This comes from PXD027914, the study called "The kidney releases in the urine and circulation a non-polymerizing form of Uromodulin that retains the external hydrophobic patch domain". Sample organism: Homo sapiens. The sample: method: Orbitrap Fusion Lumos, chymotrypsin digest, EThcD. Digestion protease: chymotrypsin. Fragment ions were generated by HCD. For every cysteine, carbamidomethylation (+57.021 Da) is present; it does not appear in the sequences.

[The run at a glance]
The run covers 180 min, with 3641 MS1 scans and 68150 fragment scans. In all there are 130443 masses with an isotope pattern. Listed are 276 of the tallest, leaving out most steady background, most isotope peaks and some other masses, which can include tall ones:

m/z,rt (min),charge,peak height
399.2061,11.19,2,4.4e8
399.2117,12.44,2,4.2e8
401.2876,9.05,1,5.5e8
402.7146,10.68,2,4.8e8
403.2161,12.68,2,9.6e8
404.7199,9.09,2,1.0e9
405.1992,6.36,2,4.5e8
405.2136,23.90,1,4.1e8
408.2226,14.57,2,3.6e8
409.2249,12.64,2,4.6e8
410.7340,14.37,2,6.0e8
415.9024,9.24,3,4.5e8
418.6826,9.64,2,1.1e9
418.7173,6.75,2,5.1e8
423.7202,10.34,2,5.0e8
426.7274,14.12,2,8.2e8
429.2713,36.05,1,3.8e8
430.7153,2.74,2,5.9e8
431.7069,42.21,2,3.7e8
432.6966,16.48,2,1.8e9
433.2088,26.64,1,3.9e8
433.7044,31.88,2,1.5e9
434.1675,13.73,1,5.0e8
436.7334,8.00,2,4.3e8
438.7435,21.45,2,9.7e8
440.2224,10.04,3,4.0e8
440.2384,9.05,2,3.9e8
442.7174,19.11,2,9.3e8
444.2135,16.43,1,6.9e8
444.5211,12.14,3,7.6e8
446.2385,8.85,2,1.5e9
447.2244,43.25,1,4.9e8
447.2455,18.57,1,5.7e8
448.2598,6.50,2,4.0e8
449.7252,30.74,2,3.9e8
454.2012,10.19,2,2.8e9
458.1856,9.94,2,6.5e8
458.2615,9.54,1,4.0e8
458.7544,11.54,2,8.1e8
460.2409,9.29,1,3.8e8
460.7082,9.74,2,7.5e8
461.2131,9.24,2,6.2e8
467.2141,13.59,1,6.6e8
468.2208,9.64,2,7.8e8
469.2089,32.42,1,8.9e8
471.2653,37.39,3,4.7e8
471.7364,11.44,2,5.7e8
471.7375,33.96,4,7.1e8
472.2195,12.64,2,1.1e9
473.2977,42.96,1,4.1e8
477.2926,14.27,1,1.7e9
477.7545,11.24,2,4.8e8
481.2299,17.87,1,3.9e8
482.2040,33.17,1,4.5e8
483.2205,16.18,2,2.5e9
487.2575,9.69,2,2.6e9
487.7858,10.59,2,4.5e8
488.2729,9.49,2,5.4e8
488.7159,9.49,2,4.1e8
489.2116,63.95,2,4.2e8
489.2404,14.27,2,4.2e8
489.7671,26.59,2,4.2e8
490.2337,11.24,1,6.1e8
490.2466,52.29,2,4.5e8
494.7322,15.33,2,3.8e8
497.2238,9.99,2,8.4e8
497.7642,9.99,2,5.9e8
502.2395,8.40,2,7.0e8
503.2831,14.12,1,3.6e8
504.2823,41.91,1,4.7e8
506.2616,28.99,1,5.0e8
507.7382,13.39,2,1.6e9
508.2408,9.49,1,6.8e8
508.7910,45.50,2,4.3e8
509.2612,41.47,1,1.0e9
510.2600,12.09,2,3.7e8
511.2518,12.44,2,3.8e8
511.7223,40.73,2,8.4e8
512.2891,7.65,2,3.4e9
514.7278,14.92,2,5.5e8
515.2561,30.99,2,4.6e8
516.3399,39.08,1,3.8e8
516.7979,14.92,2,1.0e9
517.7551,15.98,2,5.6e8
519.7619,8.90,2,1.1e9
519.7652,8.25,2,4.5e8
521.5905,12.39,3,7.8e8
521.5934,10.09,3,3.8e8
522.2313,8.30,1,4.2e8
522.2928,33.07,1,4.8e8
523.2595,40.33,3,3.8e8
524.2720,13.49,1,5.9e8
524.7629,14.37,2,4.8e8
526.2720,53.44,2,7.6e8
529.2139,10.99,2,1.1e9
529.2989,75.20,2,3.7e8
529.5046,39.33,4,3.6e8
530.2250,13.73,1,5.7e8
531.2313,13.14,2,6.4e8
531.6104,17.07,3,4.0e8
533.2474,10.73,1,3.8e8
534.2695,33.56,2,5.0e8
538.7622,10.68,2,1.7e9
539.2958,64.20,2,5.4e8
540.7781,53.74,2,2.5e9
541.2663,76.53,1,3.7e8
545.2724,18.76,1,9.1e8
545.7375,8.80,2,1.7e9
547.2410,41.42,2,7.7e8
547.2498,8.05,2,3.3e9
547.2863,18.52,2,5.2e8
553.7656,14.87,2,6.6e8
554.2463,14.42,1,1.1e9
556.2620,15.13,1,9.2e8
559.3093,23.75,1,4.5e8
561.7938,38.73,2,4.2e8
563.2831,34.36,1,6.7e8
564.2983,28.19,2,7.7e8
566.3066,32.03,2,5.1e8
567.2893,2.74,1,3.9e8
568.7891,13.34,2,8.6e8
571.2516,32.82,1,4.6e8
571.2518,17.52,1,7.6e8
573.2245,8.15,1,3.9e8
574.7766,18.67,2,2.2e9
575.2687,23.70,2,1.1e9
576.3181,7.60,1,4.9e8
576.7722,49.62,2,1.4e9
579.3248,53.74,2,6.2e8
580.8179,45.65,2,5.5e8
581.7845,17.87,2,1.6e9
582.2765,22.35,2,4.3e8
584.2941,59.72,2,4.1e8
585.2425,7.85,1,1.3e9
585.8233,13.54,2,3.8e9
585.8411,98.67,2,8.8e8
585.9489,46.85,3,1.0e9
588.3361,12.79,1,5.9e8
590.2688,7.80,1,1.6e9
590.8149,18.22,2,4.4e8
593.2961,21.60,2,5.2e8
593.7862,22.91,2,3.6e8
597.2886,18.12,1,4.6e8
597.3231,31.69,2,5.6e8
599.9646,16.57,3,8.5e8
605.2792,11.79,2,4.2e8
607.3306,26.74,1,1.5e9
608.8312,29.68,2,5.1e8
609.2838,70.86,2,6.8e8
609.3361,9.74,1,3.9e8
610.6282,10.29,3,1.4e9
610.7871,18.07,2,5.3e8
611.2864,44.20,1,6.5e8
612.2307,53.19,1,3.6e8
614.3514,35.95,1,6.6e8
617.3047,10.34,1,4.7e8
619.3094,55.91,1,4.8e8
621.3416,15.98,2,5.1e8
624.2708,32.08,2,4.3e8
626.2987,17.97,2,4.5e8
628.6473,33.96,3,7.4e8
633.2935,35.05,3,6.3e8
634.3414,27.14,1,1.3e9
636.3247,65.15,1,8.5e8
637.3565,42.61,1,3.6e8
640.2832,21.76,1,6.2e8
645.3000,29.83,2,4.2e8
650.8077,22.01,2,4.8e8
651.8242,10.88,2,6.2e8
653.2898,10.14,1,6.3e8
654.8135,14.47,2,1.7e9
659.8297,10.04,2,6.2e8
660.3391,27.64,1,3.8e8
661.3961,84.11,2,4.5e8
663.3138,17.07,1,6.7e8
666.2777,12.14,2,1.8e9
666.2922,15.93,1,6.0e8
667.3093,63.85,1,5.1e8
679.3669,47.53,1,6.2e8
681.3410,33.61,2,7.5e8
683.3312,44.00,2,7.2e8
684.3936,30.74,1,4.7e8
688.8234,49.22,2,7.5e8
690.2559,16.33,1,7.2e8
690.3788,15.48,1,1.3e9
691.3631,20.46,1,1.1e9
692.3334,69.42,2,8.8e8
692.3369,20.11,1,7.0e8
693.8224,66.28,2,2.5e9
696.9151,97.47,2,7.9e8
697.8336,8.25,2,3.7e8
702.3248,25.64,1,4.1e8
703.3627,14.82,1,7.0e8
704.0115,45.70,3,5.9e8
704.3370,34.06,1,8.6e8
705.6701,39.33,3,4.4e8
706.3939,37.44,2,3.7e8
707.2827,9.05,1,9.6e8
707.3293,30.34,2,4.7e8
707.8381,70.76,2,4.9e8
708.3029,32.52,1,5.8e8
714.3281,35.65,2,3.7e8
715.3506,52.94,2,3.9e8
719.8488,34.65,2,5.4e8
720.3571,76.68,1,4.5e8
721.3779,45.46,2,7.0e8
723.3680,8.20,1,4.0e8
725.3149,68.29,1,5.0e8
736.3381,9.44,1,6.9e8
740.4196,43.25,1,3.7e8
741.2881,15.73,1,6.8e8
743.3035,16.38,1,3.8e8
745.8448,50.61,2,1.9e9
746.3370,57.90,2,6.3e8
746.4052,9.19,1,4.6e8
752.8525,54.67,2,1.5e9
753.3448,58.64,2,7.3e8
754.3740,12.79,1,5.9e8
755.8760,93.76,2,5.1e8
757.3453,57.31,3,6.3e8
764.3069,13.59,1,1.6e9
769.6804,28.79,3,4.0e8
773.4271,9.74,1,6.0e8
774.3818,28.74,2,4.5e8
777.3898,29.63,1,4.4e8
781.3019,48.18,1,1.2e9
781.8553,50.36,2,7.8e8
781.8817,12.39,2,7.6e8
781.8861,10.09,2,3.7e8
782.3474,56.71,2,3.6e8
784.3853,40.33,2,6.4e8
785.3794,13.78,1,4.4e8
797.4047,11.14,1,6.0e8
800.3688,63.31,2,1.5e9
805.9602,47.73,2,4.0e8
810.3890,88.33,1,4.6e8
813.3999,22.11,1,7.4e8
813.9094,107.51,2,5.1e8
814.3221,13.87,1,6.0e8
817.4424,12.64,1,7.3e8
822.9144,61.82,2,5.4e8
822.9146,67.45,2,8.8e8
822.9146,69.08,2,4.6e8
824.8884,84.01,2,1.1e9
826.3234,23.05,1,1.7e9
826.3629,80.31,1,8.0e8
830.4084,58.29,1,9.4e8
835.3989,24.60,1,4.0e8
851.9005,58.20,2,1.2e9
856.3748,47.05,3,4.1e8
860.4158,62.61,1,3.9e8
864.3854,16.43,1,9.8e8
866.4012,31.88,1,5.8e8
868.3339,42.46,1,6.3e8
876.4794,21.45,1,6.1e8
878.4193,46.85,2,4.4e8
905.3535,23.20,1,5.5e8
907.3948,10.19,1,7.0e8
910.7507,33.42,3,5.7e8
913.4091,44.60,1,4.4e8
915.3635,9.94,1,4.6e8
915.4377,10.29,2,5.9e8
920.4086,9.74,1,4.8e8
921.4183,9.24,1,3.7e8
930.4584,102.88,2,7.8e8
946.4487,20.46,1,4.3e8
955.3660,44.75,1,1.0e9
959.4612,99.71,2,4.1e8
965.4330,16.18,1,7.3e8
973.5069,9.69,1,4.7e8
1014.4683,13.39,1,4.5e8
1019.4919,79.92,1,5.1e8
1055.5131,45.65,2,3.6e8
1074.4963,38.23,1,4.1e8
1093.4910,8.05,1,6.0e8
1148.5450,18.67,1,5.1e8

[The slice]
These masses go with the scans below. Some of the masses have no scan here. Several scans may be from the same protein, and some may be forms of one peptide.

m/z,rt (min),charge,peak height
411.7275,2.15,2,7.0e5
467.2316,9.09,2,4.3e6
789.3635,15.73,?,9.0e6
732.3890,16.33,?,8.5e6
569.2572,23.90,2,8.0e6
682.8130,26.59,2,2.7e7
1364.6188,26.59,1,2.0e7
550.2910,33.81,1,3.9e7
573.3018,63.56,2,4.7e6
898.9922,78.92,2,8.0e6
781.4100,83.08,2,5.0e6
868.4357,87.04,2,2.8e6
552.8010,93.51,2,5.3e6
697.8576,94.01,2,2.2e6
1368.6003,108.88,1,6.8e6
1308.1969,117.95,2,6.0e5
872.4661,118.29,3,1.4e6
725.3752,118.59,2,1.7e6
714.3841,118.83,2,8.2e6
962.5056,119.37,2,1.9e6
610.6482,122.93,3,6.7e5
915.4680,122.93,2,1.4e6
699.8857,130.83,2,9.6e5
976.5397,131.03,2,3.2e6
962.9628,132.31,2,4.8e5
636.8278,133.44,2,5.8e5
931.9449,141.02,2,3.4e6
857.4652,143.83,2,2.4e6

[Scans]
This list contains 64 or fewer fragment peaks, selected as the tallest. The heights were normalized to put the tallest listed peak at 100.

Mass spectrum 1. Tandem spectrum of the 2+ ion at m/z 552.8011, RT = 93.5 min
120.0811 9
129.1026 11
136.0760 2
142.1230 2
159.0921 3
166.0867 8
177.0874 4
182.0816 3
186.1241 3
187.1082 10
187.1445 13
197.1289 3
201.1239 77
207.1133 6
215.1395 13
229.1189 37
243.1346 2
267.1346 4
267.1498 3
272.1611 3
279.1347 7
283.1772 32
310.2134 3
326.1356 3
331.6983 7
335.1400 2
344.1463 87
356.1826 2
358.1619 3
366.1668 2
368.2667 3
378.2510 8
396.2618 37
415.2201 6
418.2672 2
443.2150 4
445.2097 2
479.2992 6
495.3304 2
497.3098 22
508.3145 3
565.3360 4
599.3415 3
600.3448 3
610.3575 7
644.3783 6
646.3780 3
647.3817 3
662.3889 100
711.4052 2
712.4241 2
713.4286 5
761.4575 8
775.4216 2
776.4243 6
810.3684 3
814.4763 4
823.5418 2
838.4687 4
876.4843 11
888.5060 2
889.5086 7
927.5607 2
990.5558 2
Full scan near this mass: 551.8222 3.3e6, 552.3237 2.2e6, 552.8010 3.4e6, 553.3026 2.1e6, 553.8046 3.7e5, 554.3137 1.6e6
Match: DIDVPGKITF 99%
Protein: Omega-amidase NIT2 (NIT2, Q9NQR4)
What each peak is:
y6	662.3889
b3	344.1463
a2	201.1239
b2	229.1189
int(PGKI)	396.2618
int(PGK)	283.1772
int(PGKIT)	497.3098
int(IT-CO)	187.1445
int(IT)	215.1395
y8	876.4843
imm. F	120.0811
y7	761.4575
y1	166.0867
y6²⁺	331.6983
a4	415.2201
y6-H2O	644.3783
b4	443.2150
y2	267.1346
y5	565.3360
b8	838.4687
int(VP)	197.1289
y4	508.3145
b3-H2O	326.1356
int(GK)	186.1241

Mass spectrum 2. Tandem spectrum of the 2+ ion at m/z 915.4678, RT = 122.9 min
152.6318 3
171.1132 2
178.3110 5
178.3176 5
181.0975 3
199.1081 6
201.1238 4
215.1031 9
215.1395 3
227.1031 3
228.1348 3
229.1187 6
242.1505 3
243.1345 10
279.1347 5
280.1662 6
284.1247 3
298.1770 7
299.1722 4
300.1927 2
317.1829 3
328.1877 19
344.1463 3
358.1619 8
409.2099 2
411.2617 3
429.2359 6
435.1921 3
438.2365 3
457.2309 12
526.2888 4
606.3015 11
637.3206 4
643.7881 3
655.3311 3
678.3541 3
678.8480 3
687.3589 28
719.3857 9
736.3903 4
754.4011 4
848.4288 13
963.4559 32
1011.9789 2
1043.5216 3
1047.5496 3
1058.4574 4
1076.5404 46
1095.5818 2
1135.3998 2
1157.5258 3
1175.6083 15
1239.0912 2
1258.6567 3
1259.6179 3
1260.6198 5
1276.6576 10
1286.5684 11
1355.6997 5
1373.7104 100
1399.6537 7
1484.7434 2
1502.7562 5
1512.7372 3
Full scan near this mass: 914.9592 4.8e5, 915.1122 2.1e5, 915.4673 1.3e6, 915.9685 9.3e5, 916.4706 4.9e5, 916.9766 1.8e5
Match: VDLEPTVIDEIRNGPY 99%
Protein: Tubulin alpha-4A chain (TUBA4A, P68366)
What each peak is:
y12	1373.7104
y9	1076.5404
y8	963.4559
y12²⁺	687.3589
b3	328.1877
y10	1175.6083
y7	848.4288
b4	457.2309
y5	606.3015
int(LE)	243.1345
y11	1276.6576
y6	719.3857
b2	215.1031
int(DLE)	358.1619
int(PTV)	298.1770
a4	429.2359
int(DL)	229.1187
int(PT)	199.1081
int(PTV-H2O)	280.1662
y2	279.1347
y13	1502.7562
y12-H2O	1355.6997
int(TV)	201.1238
b6-H2O	637.3206
b7	754.4011
b7-H2O	736.3903
int(PTVID)	526.2888
b6	655.3311
int(PTVI)	411.2617
y12-NH3²⁺	678.8480
int(LE-CO)	215.1395
int(EP)	227.1031
y11-H2O	1258.6567
int(PT-H2O)	181.0975
y12-H2O²⁺	678.3541
y13-H2O	1484.7434
a3	300.1927
int(PT-CO)	171.1132

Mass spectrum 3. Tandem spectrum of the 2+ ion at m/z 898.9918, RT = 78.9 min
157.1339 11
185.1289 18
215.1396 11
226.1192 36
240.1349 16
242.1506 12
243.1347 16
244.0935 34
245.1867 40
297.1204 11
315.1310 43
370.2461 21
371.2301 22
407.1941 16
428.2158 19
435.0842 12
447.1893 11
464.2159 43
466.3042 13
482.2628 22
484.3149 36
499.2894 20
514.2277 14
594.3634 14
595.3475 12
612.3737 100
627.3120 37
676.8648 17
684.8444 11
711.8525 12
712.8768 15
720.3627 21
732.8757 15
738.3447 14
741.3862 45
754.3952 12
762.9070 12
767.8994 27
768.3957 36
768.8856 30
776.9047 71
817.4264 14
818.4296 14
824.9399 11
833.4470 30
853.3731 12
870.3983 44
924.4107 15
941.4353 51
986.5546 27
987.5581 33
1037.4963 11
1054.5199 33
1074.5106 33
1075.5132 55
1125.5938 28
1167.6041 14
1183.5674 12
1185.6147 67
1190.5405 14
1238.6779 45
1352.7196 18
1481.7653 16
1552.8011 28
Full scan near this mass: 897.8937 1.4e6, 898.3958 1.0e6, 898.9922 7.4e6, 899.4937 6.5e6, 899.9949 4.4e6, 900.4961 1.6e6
Match: IEKIQPSGGTNINEALL 99%
Protein: Inter-alpha-trypsin inhibitor heavy chain H2 (ITIH2, P19823)
What each peak is:
b5	612.3737
b15²⁺	776.9047
y12	1185.6147
b14²⁺	741.3862
b12	1238.6779
int(NEA)	315.1310
y2	245.1867
b15-NH3²⁺	768.3957
b4	484.3149
int(QP)	226.1192
int(NE)	244.0935
b16²⁺	833.4470
b15	1552.8011
b11	1125.5938
b15-H2O²⁺	767.8994
b3	371.2301
int(KIQ)	370.2461
int(EKIQ)	499.2894
int(INEA)	428.2158
b13	1352.7196
int(AL)	185.1289
b13²⁺	676.8648
b2	243.1347
b14	1481.7653
b14-NH3²⁺	732.8757
b5-H2O	594.3634
int(PSGGTN)	514.2277
y12-H2O	1167.6041
b4-H2O	466.3042
b5-NH3	595.3475
int(IQ)	242.1506
int(NEA-H2O)	297.1204
b16-NH3²⁺	824.9399
int(AL-CO)	157.1339
a2	215.1396

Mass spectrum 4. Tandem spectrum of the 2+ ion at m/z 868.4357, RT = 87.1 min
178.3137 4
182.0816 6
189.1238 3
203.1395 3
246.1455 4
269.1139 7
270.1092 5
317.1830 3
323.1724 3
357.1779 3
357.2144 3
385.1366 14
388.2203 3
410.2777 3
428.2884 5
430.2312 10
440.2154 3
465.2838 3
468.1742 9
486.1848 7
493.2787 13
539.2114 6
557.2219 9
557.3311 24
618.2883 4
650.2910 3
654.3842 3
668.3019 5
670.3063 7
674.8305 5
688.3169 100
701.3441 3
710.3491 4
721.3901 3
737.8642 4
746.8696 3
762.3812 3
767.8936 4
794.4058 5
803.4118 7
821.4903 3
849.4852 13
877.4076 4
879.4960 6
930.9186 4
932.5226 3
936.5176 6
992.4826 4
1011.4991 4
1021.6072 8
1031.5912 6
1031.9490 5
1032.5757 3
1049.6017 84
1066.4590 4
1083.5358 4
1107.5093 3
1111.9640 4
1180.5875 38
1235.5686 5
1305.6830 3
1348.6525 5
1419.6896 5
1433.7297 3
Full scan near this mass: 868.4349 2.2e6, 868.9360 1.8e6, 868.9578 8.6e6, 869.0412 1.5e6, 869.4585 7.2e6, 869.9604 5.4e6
Match: GHPSSTTPNLDQLAAGGL 90%
Protein: Arylsulfatase A (ARSA, P15289)
What each peak is:
b7	668.3019
b12	1235.5686
b14	1419.6896
b13²⁺	674.8305
b13	1348.6525
b12²⁺	618.2883
y3	246.1455
b14²⁺	710.3491
b10	992.4826
b11	1107.5093
y4	317.1830
b7-H2O	650.2910
b14-H2O²⁺	701.3441
y5	388.2203
y2	189.1238
Probable second peptide in the scan: SLKVEPPQGIPGDDTAL, 2+, precursor 868.96. Ions: y2 203.1395, b4 428.2884, b5 557.3311, b6 654.3842, y7 688.3169, b8 879.4960, b9 936.5176, b10 1049.6017, y11 1083.5358, y12 1180.5875, b14 1433.7297

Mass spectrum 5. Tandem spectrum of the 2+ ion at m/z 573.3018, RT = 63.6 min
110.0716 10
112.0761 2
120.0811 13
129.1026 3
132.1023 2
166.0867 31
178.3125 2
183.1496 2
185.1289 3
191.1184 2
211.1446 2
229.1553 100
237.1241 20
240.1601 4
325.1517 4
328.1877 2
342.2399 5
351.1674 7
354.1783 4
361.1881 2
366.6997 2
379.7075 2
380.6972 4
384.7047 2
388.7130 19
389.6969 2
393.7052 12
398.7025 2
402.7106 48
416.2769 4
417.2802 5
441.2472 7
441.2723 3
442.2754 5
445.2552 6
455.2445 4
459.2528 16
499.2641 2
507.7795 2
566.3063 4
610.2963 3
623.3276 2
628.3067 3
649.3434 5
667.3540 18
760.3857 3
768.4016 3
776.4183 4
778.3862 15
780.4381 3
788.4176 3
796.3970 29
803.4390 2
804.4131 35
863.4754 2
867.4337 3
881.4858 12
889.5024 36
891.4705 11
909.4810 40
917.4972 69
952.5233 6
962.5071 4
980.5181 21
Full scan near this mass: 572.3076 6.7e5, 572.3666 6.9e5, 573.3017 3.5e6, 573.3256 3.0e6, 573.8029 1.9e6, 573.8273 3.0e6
Match: EGGVREPALAF 99%
Protein: Arylsulfatase A (ARSA, P15289)
What each peak is:
b9	909.4810
y1	166.0867
b8	796.3970
b10	980.5181
y2	237.1241
b8-H2O	778.3862
imm. F	120.0811
a9	881.4858
b9-H2O	891.4705
a10	952.5233
b9²⁺	455.2445
b10-H2O	962.5071
b7-H2O²⁺	354.1783
b4-H2O	325.1517
b6-H2O	610.2963
b6	628.3067
a8	768.4016
b8²⁺	398.7025
y7	803.4390
b5	499.2641
b8-H2O²⁺	389.6969

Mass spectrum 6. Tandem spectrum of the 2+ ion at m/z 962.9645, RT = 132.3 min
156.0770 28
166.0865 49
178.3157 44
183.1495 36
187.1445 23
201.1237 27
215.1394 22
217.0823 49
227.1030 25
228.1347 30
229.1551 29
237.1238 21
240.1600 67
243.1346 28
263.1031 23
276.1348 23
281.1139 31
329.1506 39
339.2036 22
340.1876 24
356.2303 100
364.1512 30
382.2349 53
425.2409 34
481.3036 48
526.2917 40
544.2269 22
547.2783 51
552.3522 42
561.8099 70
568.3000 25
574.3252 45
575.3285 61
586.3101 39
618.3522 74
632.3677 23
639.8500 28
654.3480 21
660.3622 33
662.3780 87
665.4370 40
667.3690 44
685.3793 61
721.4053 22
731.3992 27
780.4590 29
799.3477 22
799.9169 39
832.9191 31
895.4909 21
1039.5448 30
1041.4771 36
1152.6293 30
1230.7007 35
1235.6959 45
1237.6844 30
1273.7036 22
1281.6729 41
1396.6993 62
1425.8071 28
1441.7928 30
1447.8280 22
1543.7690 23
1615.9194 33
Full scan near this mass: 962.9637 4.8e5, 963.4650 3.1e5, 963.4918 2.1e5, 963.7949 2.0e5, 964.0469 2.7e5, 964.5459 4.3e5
Match: KQVPVLDDGSLEDFTDF 99%
Protein: Tapasin-related protein (TAPBPL, Q9BX59)
What each peak is:
b3	356.2303
b13	1396.6993
y1	166.0865
b5	552.3522
b12	1281.6729
b6	665.4370
int(PVLD)	425.2409
y2	281.1139
b10	1039.5448
y3-H2O	364.1512
b11	1152.6293
b7	780.4590
b11-NH3²⁺	568.3000
b14	1543.7690
y2-H2O	263.1031
b3-NH3	339.2036
b8	895.4909

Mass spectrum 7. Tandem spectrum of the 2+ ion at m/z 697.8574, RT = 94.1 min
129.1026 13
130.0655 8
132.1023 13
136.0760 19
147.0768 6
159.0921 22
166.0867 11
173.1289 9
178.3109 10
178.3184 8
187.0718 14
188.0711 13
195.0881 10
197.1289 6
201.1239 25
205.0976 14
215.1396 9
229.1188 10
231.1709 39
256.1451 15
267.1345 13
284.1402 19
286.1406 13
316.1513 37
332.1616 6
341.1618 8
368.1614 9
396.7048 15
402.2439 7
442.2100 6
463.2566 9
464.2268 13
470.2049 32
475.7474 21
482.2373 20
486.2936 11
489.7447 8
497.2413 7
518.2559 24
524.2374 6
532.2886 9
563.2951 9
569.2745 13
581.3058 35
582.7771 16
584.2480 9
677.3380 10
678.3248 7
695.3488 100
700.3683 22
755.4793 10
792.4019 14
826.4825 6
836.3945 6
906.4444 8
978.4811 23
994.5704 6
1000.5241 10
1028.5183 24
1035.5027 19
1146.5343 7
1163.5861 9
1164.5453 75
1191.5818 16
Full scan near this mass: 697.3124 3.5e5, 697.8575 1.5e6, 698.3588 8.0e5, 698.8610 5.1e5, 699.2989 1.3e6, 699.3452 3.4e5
Match: GHSTVVNPWGEVL 99%
Protein: Omega-amidase NIT2 (NIT2, Q9NQR4)
What each peak is:
b7	695.3488
b11	1164.5453
y2	231.1709
b6	581.3058
int(PWGE)	470.2049
int(TV)	201.1239
b10²⁺	518.2559
b9	978.4811
y6	700.3683
imm. W	159.0921
b5	482.2373
b10	1035.5027
int(PW)	284.1402
b11²⁺	582.7771
b8²⁺	396.7048
int(PW-CO)	256.1451
int(GE)	187.0718
b8	792.4019
int(GEV)	286.1406
int(PWGEV)	569.2745
y1	132.1023
b5-H2O	464.2268
int(EV)	229.1188
b2	195.0881
b7-H2O	677.3380
int(TV-CO)	173.1289
b6-H2O	563.2951
b9²⁺	489.7447
int(PWG)	341.1618
b11-H2O	1146.5343
b7-NH3	678.3248

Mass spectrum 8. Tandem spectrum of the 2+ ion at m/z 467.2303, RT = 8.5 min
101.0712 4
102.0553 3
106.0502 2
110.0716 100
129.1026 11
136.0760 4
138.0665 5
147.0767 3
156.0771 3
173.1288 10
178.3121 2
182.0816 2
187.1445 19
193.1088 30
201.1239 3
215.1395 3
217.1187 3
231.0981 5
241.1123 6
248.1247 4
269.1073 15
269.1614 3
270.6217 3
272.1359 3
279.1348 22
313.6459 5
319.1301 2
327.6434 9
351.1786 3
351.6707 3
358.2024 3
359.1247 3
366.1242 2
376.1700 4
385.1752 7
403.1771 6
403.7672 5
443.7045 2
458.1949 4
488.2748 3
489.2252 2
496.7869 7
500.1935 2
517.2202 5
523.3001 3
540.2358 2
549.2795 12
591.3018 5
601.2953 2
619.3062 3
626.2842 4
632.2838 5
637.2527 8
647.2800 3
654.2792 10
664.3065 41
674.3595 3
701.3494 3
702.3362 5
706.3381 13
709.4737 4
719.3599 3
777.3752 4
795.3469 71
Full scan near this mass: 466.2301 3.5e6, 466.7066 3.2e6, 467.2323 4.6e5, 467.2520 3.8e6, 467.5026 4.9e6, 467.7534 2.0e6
Match: unidentified

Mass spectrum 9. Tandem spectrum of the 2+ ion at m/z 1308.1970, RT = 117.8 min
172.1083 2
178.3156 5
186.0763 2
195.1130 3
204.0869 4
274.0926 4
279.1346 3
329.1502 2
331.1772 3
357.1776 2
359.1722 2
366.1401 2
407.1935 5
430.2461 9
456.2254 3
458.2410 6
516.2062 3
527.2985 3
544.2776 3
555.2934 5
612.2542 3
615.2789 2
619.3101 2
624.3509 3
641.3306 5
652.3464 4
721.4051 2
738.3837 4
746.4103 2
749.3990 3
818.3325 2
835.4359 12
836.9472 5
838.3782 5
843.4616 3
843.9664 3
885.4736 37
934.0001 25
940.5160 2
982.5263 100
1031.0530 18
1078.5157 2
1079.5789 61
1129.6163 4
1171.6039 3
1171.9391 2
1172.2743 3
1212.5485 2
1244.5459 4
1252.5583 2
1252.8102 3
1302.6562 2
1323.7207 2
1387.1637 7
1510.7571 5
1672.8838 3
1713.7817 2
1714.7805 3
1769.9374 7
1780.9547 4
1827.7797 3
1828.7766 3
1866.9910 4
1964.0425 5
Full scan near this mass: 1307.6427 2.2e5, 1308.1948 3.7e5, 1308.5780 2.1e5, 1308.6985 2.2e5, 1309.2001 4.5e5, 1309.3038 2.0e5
Match: GPGFVPPPPPPPYGPGRIPPPPPAPY 90%
Protein: Submaxillary gland androgen-regulated protein 3B (SMR3B, P02814)
What each peak is:
y19²⁺	982.5263
y21²⁺	1079.5789
y17²⁺	885.4736
y18²⁺	934.0001
y20²⁺	1031.0530
y8	835.4359
a5	430.2461
y17	1769.9374
b5	458.2410
b6	555.2934
y6	641.3306
y16²⁺	836.9472
y19	1964.0425
b7	652.3464
y18	1866.9910
b18	1780.9547
y7	738.3837
int(PP)	195.1130
a6	527.2985
y5	544.2776
y16	1672.8838
b8	749.3990
a4	331.1772
a7	624.3509
y2	279.1346
b4	359.1722
a8	721.4051

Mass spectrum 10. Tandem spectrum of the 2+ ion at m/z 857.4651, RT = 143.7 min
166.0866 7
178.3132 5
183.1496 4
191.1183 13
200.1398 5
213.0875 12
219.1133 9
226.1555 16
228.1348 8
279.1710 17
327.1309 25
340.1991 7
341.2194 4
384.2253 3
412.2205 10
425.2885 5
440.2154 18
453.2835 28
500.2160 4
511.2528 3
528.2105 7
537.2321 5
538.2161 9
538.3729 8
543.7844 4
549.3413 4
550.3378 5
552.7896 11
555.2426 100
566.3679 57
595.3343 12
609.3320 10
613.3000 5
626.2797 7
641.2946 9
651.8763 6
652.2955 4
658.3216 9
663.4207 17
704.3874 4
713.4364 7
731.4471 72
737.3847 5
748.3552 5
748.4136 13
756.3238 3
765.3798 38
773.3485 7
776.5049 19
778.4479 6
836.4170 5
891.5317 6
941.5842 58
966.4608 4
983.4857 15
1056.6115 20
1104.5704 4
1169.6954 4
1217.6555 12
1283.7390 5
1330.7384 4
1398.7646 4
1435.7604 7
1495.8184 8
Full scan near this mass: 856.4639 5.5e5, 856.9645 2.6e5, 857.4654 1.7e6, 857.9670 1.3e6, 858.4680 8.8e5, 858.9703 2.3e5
Match: FAPDNLDPIPKNILF 99%
Protein: Inter-alpha-trypsin inhibitor heavy chain H2 (ITIH2, P19823)
What each peak is:
int(PDNLD)	555.2426
y6	731.4471
y8	941.5842
int(PKNIL)	566.3679
int(IPKN)	453.2835
int(PDN)	327.1309
y9	1056.6115
int(PDNL)	440.2154
int(PIPKNI)	663.4207
y2	279.1710
b9	983.4857
a2	191.1183
y13²⁺	748.4136
b6-NH3	641.2946
b6	658.3216
b2	219.1133
y13	1495.8184
y1	166.0866
b7	773.3485
b5-NH3	528.2105
int(PKN)	340.1991
b13	1435.7604
int(PIPKN)	550.3378
y11	1283.7390
b9-NH3	966.4608
y10	1169.6954
int(NIL)	341.2194
int(PDNLDP)	652.2955
y12	1398.7646
b7-NH3	756.3238

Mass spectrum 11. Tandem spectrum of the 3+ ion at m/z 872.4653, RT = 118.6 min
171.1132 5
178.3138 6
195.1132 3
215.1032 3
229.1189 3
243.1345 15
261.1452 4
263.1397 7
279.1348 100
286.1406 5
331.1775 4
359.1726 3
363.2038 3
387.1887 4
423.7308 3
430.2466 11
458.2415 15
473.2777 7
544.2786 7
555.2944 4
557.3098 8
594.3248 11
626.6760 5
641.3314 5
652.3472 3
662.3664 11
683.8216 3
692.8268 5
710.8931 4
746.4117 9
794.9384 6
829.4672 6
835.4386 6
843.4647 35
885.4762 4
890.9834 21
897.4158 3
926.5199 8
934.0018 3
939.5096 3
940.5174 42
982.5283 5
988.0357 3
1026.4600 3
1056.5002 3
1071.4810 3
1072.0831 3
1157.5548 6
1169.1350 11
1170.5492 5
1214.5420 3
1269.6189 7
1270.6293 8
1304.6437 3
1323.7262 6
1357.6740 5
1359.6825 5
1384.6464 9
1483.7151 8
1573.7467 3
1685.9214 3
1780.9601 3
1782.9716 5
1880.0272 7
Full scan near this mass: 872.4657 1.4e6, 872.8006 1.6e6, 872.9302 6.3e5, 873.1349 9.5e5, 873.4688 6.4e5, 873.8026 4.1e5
Same neutral mass as scan 9, at another charge. The peaks in common include scan 9's b18, y2, y5, y6, y8, y17²⁺, y18²⁺ and y19²⁺.
Match: GPGFVPPPPPPPYGPGRIPPPPPAPY 90%
Protein: Submaxillary gland androgen-regulated protein 3B (SMR3B, P02814)
What each peak is:
y2	279.1348
b18²⁺	890.9834
b5	458.2415
b24²⁺	1169.1350
a5	430.2466
int(PPPPPA)	557.3098
y5	544.2786
y8	835.4386
y19²⁺	982.5283
y6	641.3314
b6	555.2944
y17²⁺	885.4762
a4	331.1775
b4	359.1726
b19²⁺	939.5096
int(PPPA)	363.2038
b7	652.3472
b18	1780.9601
b20²⁺	988.0357
y18²⁺	934.0018
Probable second peptide in the scan: VADTSLTDMHVVDVEL, 2+, precursor 872.43. Ions: b2 171.1132, y2 261.1452, b3 286.1406, b4 387.1887, y9 1056.5002, b10 1071.4810, y10 1157.5548, b11 1170.5492, b12 1269.6189, y12 1357.6740, b13 1384.6464, b14 1483.7151, y14 1573.7467

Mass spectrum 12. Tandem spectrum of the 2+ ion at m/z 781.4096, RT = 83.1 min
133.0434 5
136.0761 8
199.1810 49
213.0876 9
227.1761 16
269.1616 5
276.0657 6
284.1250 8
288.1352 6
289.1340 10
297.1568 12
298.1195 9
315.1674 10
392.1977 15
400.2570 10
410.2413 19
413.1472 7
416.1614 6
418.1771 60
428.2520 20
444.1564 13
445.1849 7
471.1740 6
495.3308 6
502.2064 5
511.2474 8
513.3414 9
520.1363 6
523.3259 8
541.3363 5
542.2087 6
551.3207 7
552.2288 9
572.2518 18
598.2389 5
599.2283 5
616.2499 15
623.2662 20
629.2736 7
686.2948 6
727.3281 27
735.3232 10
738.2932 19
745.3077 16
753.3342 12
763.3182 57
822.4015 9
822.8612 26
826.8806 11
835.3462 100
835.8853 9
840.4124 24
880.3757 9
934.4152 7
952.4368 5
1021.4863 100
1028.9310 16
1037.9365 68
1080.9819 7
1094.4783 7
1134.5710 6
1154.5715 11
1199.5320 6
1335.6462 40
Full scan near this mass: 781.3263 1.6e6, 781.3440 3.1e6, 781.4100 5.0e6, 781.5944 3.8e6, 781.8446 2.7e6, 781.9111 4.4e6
Match: LIGGSIPEEDAGKLY 90%
Protein: Omega-amidase NIT2 (NIT2, Q9NQR4)
What each peak is:
y9	1021.4863
a2	199.1810
y13	1335.6462
b5	428.2520
b5-H2O	410.2413
b2	227.1761
int(IGGS)	315.1674
a5	400.2570
a6	513.3414
b6-H2O	523.3259
imm. Y	136.0761
y9²⁺	511.2474
y5	551.3207
y10	1134.5710
int(PEEDA)	542.2087
int(PEED)	471.1740
int(PEEDAG)	599.2283
b6	541.3363

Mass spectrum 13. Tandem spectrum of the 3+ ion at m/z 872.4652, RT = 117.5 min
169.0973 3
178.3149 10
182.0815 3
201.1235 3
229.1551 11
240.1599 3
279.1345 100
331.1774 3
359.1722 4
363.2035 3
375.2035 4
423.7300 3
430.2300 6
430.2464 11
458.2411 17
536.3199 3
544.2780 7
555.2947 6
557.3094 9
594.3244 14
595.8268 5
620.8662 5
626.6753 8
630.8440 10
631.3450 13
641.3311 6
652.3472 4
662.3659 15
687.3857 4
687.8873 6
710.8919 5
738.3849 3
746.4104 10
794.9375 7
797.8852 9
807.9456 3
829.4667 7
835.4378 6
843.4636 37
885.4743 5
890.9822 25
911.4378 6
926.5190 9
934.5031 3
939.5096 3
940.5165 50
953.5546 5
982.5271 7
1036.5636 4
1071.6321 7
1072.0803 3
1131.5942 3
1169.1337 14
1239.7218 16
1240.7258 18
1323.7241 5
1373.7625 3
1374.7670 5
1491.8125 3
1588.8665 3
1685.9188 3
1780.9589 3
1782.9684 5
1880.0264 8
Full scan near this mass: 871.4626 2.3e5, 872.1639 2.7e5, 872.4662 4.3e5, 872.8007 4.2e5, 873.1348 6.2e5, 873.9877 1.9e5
Same precursor as scan 11. Recurring here: that scan's b19²⁺, b24²⁺, y2, y5, y6, y8, y17²⁺ and y19²⁺.
Match: GPGFVPPPPPPPYGPGRIPPPPPAPY 90%
Protein: Submaxillary gland androgen-regulated protein 3B (SMR3B, P02814)
What each peak is:
y2	279.1345
b18²⁺	890.9822
b5	458.2411
b24²⁺	1169.1337
a5	430.2464
int(PPPPPA)	557.3094
y19²⁺	982.5271
y5	544.2780
y8	835.4378
y6	641.3311
b6	555.2947
y17²⁺	885.4743
b4	359.1722
b7	652.3472
b21²⁺	1036.5636
a4	331.1774
y1	182.0815
y7	738.3849
b18	1780.9589
int(PPPA)	363.2035
b19²⁺	939.5096

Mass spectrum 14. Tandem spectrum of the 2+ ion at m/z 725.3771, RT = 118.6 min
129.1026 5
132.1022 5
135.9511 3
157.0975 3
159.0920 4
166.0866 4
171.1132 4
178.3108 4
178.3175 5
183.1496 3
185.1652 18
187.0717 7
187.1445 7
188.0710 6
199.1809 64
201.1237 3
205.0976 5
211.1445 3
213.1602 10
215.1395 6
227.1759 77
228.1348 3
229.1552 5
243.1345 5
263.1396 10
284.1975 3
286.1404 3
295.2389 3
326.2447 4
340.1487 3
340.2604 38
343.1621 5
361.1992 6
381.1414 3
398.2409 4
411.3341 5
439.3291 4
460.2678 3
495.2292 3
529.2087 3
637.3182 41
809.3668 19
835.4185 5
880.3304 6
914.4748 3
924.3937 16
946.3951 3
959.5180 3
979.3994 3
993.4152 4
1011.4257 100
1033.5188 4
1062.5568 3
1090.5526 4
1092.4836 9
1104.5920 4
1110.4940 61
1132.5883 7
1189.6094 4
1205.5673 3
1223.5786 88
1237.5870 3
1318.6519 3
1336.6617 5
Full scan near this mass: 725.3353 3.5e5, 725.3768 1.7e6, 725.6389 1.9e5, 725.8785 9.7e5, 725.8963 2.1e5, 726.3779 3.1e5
Match: IILVSDGDPTVGEL, carrying a sodium ion in place of a proton (+21.982 Da) at an undetermined site 90%
Protein: Inter-alpha-trypsin inhibitor heavy chain H2 (ITIH2, P19823)
What each peak is:
y10	1011.4257
y12	1223.5786
b2	227.1759
a2	199.1809
y11	1110.4940
b3	340.2604
y8	809.3668
int(LV-CO)	185.1652
y9	924.3937
int(LV)	213.1602
y11-H2O	1092.4836
b11	1132.5883
int(GE)	187.0717
b8	835.4185
y2-H2O	243.1345
int(VG-CO)	129.1026
y13	1336.6617
y1	132.1022
a4	411.3341
b10	1033.5188
b12	1189.6094
int(ILV)	326.2447
b4	439.3291
y10-H2O	993.4152
a11	1104.5920
b13	1318.6519
int(TV)	201.1237
y12-H2O	1205.5673
int(VG)	157.0975
int(VGE)	286.1404

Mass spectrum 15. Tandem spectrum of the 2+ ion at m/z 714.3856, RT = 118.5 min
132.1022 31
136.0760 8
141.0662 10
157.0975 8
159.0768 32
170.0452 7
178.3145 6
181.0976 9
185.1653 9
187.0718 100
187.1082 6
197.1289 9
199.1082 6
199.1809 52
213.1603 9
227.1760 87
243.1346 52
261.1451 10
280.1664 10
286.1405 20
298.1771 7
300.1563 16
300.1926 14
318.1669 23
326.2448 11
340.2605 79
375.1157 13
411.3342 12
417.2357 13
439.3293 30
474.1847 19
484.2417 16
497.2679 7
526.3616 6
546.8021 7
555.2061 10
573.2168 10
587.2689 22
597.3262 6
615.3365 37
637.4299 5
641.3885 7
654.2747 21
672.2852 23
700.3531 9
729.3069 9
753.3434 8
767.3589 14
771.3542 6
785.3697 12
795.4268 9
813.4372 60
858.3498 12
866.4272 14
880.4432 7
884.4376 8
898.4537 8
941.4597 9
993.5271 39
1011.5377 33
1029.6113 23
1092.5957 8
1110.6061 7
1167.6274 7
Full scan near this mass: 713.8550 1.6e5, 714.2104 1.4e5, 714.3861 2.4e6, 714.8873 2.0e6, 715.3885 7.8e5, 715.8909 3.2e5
Relative to scan 14, the neutral mass is about 21.98 Da lighter. Recurring here: that scan's b2, b3, b4 and y1. Shifted by that mass: that scan's b8 to 813.4372, b10 to 1011.5377, b11 to 1110.6061, b12 to 1167.6274.
Match: IILVSDGDPTVGEL 99%
Protein: Inter-alpha-trypsin inhibitor heavy chain H2 (ITIH2, P19823)
What each peak is:
int(GE)	187.0718
b2	227.1760
b3	340.2605
b8	813.4372
a2	199.1809
y2-H2O	243.1346
b10-H2O	993.5271
y6	615.3365
b10	1011.5377
int(GE-CO)	159.0768
y1	132.1022
b4	439.3293
y3	318.1669
int(VGE)	286.1405
y3-H2O	300.1563
int(PTVGE)	484.2417
int(LVS)	300.1926
y4	417.2357
int(SDGD)	375.1157
a4	411.3342
int(ILV)	326.2448
y2	261.1451
int(PTV-H2O)	280.1664
b8-H2O	795.4268
int(LV-CO)	185.1653
int(PT-H2O)	181.0976
int(LV)	213.1603
int(VG)	157.0975
b11-H2O	1092.5957
b12	1167.6274
int(PTV)	298.1771
b6	641.3885
b11	1110.6061
b5	526.3616
y6-H2O	597.3262
int(VS)	187.1082
int(PT)	199.1082

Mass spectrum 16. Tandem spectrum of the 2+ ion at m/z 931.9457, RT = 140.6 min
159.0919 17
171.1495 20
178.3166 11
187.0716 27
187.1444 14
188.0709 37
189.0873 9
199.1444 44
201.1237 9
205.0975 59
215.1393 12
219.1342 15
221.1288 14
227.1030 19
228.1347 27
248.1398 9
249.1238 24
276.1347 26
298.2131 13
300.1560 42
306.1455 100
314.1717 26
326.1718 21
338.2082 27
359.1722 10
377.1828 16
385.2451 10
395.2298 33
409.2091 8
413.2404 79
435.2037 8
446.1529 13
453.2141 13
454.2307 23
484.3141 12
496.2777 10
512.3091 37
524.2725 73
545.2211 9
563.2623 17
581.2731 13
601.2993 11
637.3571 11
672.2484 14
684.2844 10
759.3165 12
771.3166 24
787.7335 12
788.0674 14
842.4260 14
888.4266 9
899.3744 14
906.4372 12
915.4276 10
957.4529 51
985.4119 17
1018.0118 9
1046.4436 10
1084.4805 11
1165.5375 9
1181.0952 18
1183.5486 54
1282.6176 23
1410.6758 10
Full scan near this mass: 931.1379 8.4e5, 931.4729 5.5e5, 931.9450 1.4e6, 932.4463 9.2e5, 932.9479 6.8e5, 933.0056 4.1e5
Match: VVVDVSQDDPEVQFTW 99%
What each peak is:
y2	306.1455
b4	413.2404
y1	205.0975
b11	1183.5486
b9	957.4529
b2	199.1444
b5	512.3091
b4-H2O	395.2298
int(VQ)	228.1347
int(VVD)	314.1717
int(QF)	276.1347
int(FT)	249.1238
int(PEVQ)	454.2307
b12	1282.6176
int(PEV)	326.1718
a2	171.1495
int(PE)	227.1030
y4-H2O	563.2623
imm. W	159.0919
int(QFT)	377.1828
b8	842.4260
int(FT-CO)	221.1288
int(SQDD)	446.1529
b3	298.2131
y3	453.2141
y4	581.2731
y7	906.4372
a5	484.3141
int(PEVQF)	601.2993
b13	1410.6758
int(QFT-H2O)	359.1722
a4	385.2451
y7-H2O	888.4266
b11-H2O	1165.5375
int(QF-CO)	248.1398
y3-H2O	435.2037

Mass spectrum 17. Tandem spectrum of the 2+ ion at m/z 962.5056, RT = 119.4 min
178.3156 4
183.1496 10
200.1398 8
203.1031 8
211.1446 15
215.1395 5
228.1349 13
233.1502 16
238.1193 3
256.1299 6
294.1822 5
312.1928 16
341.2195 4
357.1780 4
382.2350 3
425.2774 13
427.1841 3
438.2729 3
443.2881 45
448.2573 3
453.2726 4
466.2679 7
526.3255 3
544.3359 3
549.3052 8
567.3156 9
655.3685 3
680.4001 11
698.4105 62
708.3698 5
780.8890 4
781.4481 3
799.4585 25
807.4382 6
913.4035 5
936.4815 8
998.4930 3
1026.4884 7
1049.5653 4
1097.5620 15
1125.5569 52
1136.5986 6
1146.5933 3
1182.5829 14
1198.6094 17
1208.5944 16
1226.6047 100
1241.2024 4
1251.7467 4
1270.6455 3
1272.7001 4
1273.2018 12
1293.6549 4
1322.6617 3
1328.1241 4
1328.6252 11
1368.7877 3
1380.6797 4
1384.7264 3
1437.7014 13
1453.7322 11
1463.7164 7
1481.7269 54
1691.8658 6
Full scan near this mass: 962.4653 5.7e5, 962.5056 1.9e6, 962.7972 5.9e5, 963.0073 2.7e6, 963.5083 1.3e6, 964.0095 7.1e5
Match: [-17.0265]-QSVEESGGRLVTPTGPLTL 75%; else something unlisted 25%
What each peak is:
b12	1226.6047
y7	698.4105
b15	1481.7269
b11	1125.5569
y4	443.2881
y8	799.4585
a12	1198.6094
y2	233.1502
int(PLT)	312.1928
b12-H2O	1208.5944
int(PL)	211.1446
a11	1097.5620
y4-H2O	425.2774
a15	1453.7322
y7-H2O	680.4001
int(PL-CO)	183.1496
int(PTGPLT)	567.3156
b15-H2O	1463.7164
int(PTGPL)	466.2679
b10	1026.4884
int(PTG)	256.1299
b17	1691.8658
int(PLT-H2O)	294.1822
y2-H2O	215.1395
b9	913.4035
b16-H2O²⁺	780.8890
int(TPTG)	357.1780
y8-H2O	781.4481
int(PTG-H2O)	238.1193
b4	427.1841
a10	998.4930
y14	1368.7877

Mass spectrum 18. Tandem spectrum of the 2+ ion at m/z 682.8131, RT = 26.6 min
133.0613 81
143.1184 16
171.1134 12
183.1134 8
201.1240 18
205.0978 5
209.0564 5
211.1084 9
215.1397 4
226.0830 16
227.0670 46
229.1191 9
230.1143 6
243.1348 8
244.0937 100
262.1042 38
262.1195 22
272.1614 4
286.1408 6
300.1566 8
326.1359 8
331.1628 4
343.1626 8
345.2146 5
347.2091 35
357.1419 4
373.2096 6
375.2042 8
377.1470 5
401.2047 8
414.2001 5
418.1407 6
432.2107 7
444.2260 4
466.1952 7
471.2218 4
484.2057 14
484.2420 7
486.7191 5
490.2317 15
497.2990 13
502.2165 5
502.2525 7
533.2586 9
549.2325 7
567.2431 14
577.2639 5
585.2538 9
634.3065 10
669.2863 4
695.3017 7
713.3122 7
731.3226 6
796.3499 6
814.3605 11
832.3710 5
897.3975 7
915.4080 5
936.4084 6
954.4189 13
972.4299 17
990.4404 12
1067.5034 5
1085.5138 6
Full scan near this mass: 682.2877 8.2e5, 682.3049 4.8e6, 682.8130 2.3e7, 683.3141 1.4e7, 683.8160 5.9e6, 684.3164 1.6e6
Match: EVDGTTQTTGIEN 99%
What each peak is:
y2-H2O	244.0937
y1	133.0613
y2	262.1042
a2	201.1240
b10-H2O	972.4299
int(GI-CO)	143.1184
b5-H2O	484.2057
int(GI)	171.1134
b10	990.4404
b8-H2O	814.3605
y6	634.3065
b2-H2O	211.1084
y5	533.2586
b6-H2O	585.2538
b2	229.1191
int(IE)	243.1348
b3-H2O	326.1359
int(GIE)	300.1566
int(TGIE)	401.2047
b7-H2O	713.3122
y4	432.2107
int(TQ)	230.1143
b7	731.3226
int(TTGI)	373.2096
b11-H2O	1085.5138
b5	502.2165
b9-H2O	915.4080
b8	832.3710
y4-H2O	414.2001
int(TGI)	272.1614
int(TTQ)	331.1628
int(IE-CO)	215.1397

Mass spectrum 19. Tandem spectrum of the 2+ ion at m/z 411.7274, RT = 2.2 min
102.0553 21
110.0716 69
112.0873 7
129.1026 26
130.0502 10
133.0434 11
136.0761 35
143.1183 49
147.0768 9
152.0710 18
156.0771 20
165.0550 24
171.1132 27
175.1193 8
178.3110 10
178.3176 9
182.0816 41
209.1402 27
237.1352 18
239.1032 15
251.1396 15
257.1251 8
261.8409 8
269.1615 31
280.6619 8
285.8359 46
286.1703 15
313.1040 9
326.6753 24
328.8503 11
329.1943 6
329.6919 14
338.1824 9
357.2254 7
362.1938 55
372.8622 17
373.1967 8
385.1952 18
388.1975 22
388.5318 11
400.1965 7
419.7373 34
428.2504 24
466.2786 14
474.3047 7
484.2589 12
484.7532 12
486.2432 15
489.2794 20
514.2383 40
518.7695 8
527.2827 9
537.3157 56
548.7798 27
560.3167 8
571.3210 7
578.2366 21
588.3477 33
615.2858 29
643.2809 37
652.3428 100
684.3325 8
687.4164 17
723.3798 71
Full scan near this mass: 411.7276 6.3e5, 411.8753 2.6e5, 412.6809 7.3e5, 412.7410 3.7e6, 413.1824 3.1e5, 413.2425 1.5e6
Match: VADAKRY 99%
Protein: Inter-alpha-trypsin inhibitor heavy chain H2 (ITIH2, P19823)
What each peak is:
y5	652.3428
y6	723.3798
y4	537.3157
y6²⁺	362.1938
a2	143.1183
y1	182.0816
imm. Y	136.0761
y4²⁺	269.1615
b2	171.1132
y5²⁺	326.6753
y3	466.2786
y2	338.1824
imm. R-NH3	112.0873

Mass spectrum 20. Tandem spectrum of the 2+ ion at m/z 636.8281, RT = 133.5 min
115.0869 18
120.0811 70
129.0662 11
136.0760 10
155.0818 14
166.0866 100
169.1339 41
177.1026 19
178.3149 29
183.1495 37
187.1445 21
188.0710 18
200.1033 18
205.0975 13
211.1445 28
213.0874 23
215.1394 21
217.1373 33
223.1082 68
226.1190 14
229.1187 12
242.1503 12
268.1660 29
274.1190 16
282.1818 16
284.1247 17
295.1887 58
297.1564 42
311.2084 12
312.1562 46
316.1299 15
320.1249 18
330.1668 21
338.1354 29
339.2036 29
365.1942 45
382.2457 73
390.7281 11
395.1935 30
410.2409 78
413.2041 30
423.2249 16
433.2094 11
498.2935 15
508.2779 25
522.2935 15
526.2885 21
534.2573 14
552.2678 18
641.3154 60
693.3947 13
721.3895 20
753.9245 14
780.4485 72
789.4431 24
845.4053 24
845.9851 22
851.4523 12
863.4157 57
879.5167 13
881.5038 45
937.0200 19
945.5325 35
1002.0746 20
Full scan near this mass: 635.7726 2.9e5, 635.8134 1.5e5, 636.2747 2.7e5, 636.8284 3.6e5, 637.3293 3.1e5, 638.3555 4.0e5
Match: AGAPLPN[+0.9840]VTLDGF 90%
Protein: Arylsulfatase A (ARSA, P15289)
What each peak is:
y1	166.0866
b5	410.2409
a5	382.2457
imm. F	120.0811
y2	223.1082
int(PN[+0.9840]VTLD)	641.3154
y8	863.4157
int(PN[+0.9840]V)	312.1562
b4	297.1564
int(PN[+0.9840]VT)	413.2041
y3	338.1354
int(GAPL)	339.2036
y8-H2O	845.4053
int(TLD)	330.1668
int(PN[+0.9840]VTL)	526.2885
b8	721.3895
b3	200.1033
y3-H2O	320.1249
y5	552.2678
int(APL)	282.1818
int(PLPN[+0.9840])	423.2249
int(PLPN[+0.9840]V)	522.2935
int(GAP)	226.1190
y5-H2O	534.2573
y2-H2O	205.0975
a8	693.3947
b2	129.0662
y4-H2O	433.2094

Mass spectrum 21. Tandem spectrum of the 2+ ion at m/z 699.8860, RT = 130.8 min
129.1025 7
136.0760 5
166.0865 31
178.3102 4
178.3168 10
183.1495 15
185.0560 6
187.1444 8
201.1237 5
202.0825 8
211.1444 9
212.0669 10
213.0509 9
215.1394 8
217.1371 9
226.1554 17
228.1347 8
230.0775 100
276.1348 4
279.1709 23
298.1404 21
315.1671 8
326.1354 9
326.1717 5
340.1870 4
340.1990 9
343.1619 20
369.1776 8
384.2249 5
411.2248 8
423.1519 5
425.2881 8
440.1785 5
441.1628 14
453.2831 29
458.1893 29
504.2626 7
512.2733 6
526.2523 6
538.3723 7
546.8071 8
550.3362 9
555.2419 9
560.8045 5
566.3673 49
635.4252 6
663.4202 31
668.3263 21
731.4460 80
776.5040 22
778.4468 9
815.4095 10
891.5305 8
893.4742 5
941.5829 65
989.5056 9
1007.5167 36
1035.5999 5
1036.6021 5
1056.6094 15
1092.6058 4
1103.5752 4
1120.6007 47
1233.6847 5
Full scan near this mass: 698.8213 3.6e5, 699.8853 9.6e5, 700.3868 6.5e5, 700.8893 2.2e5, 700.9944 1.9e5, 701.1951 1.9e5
Relative to scan 10, the neutral mass is about 315.16 Da lighter. The peaks in common include scan 10's y1, y2, y6, y8 and y9. Moved by the same mass: that scan's b6 to 343.1619 (b3 here), b7 to 458.1893 (b4 here), b9 to 668.3263 (b6 here), b13 to 1120.6007 (b10 here).
Match: DNLDPIPKNILF 99%
Protein: Inter-alpha-trypsin inhibitor heavy chain H2 (ITIH2, P19823)
What each peak is:
b2	230.0775
y6	731.4460
y8	941.5829
int(PKNIL)	566.3673
b10	1120.6007
b9	1007.5167
int(PIPKNI)	663.4202
y1	166.0865
int(IPKN)	453.2831
b4	458.1893
y2	279.1709
b6	668.3263
b3	343.1619
int(PK)	226.1554
int(PI-CO)	183.1495
y9	1056.6094
b4-NH3	441.1628
b2-H2O	212.0669
int(PIPKN)	550.3362
b5	555.2419
int(PKN)	340.1990
int(PI)	211.1444
b2-NH3	213.0509
b3-NH3	326.1354
b9-H2O	989.5056
a2	202.0825
int(NL)	228.1347
a3	315.1671
b9²⁺	504.2626
b8	893.4742
int(LDP)	326.1717
b10²⁺	560.8045
b11	1233.6847
b4-H2O	440.1785
b10-NH3	1103.5752
a10	1092.6058

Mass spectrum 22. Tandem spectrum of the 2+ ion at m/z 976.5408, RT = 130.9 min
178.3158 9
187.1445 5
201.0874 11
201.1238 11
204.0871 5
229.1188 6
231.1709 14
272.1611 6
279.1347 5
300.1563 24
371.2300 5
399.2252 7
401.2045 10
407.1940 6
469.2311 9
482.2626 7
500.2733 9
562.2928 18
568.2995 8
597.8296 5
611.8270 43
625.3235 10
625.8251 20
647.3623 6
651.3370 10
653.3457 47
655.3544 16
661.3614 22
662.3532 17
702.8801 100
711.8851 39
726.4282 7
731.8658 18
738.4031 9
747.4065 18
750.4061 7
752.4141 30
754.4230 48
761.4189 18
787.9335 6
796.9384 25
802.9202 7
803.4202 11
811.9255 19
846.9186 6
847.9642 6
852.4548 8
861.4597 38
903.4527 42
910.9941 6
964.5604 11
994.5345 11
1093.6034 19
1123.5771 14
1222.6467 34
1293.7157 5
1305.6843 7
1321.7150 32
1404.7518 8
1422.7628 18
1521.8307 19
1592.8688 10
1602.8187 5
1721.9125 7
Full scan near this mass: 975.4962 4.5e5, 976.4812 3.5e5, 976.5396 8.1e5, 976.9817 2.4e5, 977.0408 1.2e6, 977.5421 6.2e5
Match: VPSSRGGLPLEEVTVAEVL 99%
Protein: Arylsulfatase A (ARSA, P15289)
What each peak is:
b14-H2O²⁺	702.8801
b8	754.4230
b12²⁺	611.8270
b14²⁺	711.8851
b17²⁺	861.4597
b12	1222.6467
b13	1321.7150
b15-H2O²⁺	752.4141
b16²⁺	796.9384
int(VAE)	300.1563
b13²⁺	661.3614
b15	1521.8307
b11	1093.6034
b15²⁺	761.4189
b14	1422.7628
y2	231.1709
int(VT)	201.1238
b10	964.5604
int(AE)	201.0874
b16	1592.8688
int(TVAE)	401.2045
int(PLEE)	469.2311
int(PLEEV)	568.2995
b17-H2O²⁺	852.4548
b14-H2O	1404.7518
int(VAEV)	399.2252
b17	1721.9125
a8	726.4282
b16-H2O²⁺	787.9335
int(TVA)	272.1611
int(EV)	229.1188
b18²⁺	910.9941
a13	1293.7157
int(VTVA)	371.2300

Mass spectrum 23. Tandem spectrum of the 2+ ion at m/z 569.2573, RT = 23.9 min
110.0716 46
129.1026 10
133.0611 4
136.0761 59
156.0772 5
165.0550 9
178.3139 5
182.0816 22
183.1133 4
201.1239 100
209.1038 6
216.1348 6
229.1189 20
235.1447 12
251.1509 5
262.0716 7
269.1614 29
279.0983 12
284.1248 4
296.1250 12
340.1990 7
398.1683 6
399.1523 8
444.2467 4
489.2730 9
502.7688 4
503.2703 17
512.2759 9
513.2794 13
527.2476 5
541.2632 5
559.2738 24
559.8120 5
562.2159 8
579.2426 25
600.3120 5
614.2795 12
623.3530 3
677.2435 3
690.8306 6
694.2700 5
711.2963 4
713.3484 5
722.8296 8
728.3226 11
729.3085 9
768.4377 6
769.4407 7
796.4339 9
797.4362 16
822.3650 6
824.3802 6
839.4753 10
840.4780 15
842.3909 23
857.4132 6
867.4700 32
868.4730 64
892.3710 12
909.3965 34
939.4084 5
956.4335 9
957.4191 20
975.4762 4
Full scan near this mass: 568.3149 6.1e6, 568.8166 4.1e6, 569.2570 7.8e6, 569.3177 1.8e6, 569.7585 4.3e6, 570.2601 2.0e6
Match: DLSKDPGENY 99%
Protein: Arylsulfatase A (ARSA, P15289)
What each peak is:
a2	201.1239
imm. Y	136.0761
y8	909.3965
y5	579.2426
b5	559.2738
b8	842.3909
y1	182.0816
b2	229.1189
y2	296.1250
y2-NH3	279.0983
y8-NH3	892.3710
b9	956.4335
int(DPGE)	399.1523
y5-NH3	562.2159
int(SK)	216.1348
int(PGEN)	398.1683
y7	822.3650
b8-H2O	824.3802
b5-H2O	541.2632
b9-NH3	939.4084
y6	694.2700
b7	713.3484
int(PGE)	284.1248
b4	444.2467
y6-NH3	677.2435
Probable second peptide in the scan: RIQDSPVAHL, 2+, precursor 568.31. Ions: y2 269.1614, y3 340.1990, b4 513.2794, b5 600.3120, y6 623.3530, b7 796.4339, b8 867.4700

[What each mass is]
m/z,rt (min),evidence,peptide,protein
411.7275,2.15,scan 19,VADAKRY,ITIH2
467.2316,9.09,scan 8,unknown,-
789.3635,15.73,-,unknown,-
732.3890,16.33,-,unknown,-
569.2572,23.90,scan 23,DLSKDPGENY,ARSA
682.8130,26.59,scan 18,EVDGTTQTTGIEN,-
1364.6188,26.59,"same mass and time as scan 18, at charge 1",EVDGTTQTTGIEN,-
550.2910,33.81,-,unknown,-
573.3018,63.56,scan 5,EGGVREPALAF,ARSA
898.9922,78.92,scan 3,IEKIQPSGGTNINEALL,ITIH2
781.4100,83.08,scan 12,LIGGSIPEEDAGKLY,NIT2
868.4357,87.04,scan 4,GHPSSTTPNLDQLAAGGL,ARSA
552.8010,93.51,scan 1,DIDVPGKITF,NIT2
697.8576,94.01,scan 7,GHSTVVNPWGEVL,NIT2
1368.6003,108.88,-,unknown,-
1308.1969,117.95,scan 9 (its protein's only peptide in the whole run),GPGFVPPPPPPPYGPGRIPPPPPAPY,SMR3B (rests on one peptide)
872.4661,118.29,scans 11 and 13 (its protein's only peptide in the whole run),GPGFVPPPPPPPYGPGRIPPPPPAPY,SMR3B (rests on one peptide)
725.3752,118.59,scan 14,IILVSDGDPTVGEL with a sodium ion in place of a proton (+21.982 Da) (unlocalised),ITIH2
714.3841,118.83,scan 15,IILVSDGDPTVGEL,ITIH2
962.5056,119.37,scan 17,[-17.0265]-QSVEESGGRLVTPTGPLTL (uncertain),-
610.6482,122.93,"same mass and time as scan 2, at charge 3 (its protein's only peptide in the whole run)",VDLEPTVIDEIRNGPY,TUBA4A (rests on one peptide)
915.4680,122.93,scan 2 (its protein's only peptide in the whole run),VDLEPTVIDEIRNGPY,TUBA4A (rests on one peptide)
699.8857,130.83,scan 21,DNLDPIPKNILF,ITIH2
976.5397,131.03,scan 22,VPSSRGGLPLEEVTVAEVL,ARSA
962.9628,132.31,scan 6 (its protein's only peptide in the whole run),KQVPVLDDGSLEDFTDF,TAPBPL (rests on one peptide)
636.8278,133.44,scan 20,AGAPLPN[+0.9840]VTLDGF,ARSA
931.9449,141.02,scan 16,VVVDVSQDDPEVQFTW,-
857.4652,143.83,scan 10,FAPDNLDPIPKNILF,ITIH2

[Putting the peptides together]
- Scans 1, 7 and 12: 3 peptides of Omega-amidase NIT2 (NIT2, Q9NQR4). These scans cover residues 80-94, 117-126 and 220-232 of its 276 residues.
- Scans 3, 10, 14, 15, 19 and 21: 5 peptides of Inter-alpha-trypsin inhibitor heavy chain H2 (ITIH2, P19823). These scans cover residues 299-313, 370-393 and 416-429 of its 946 residues.
- Scans 4, 5, 20, 22 and 23: 5 peptides of Arylsulfatase A (ARSA, P15289). These scans cover residues 40-57, 93-111, 307-317, 344-356 and 430-439 of its 507 residues.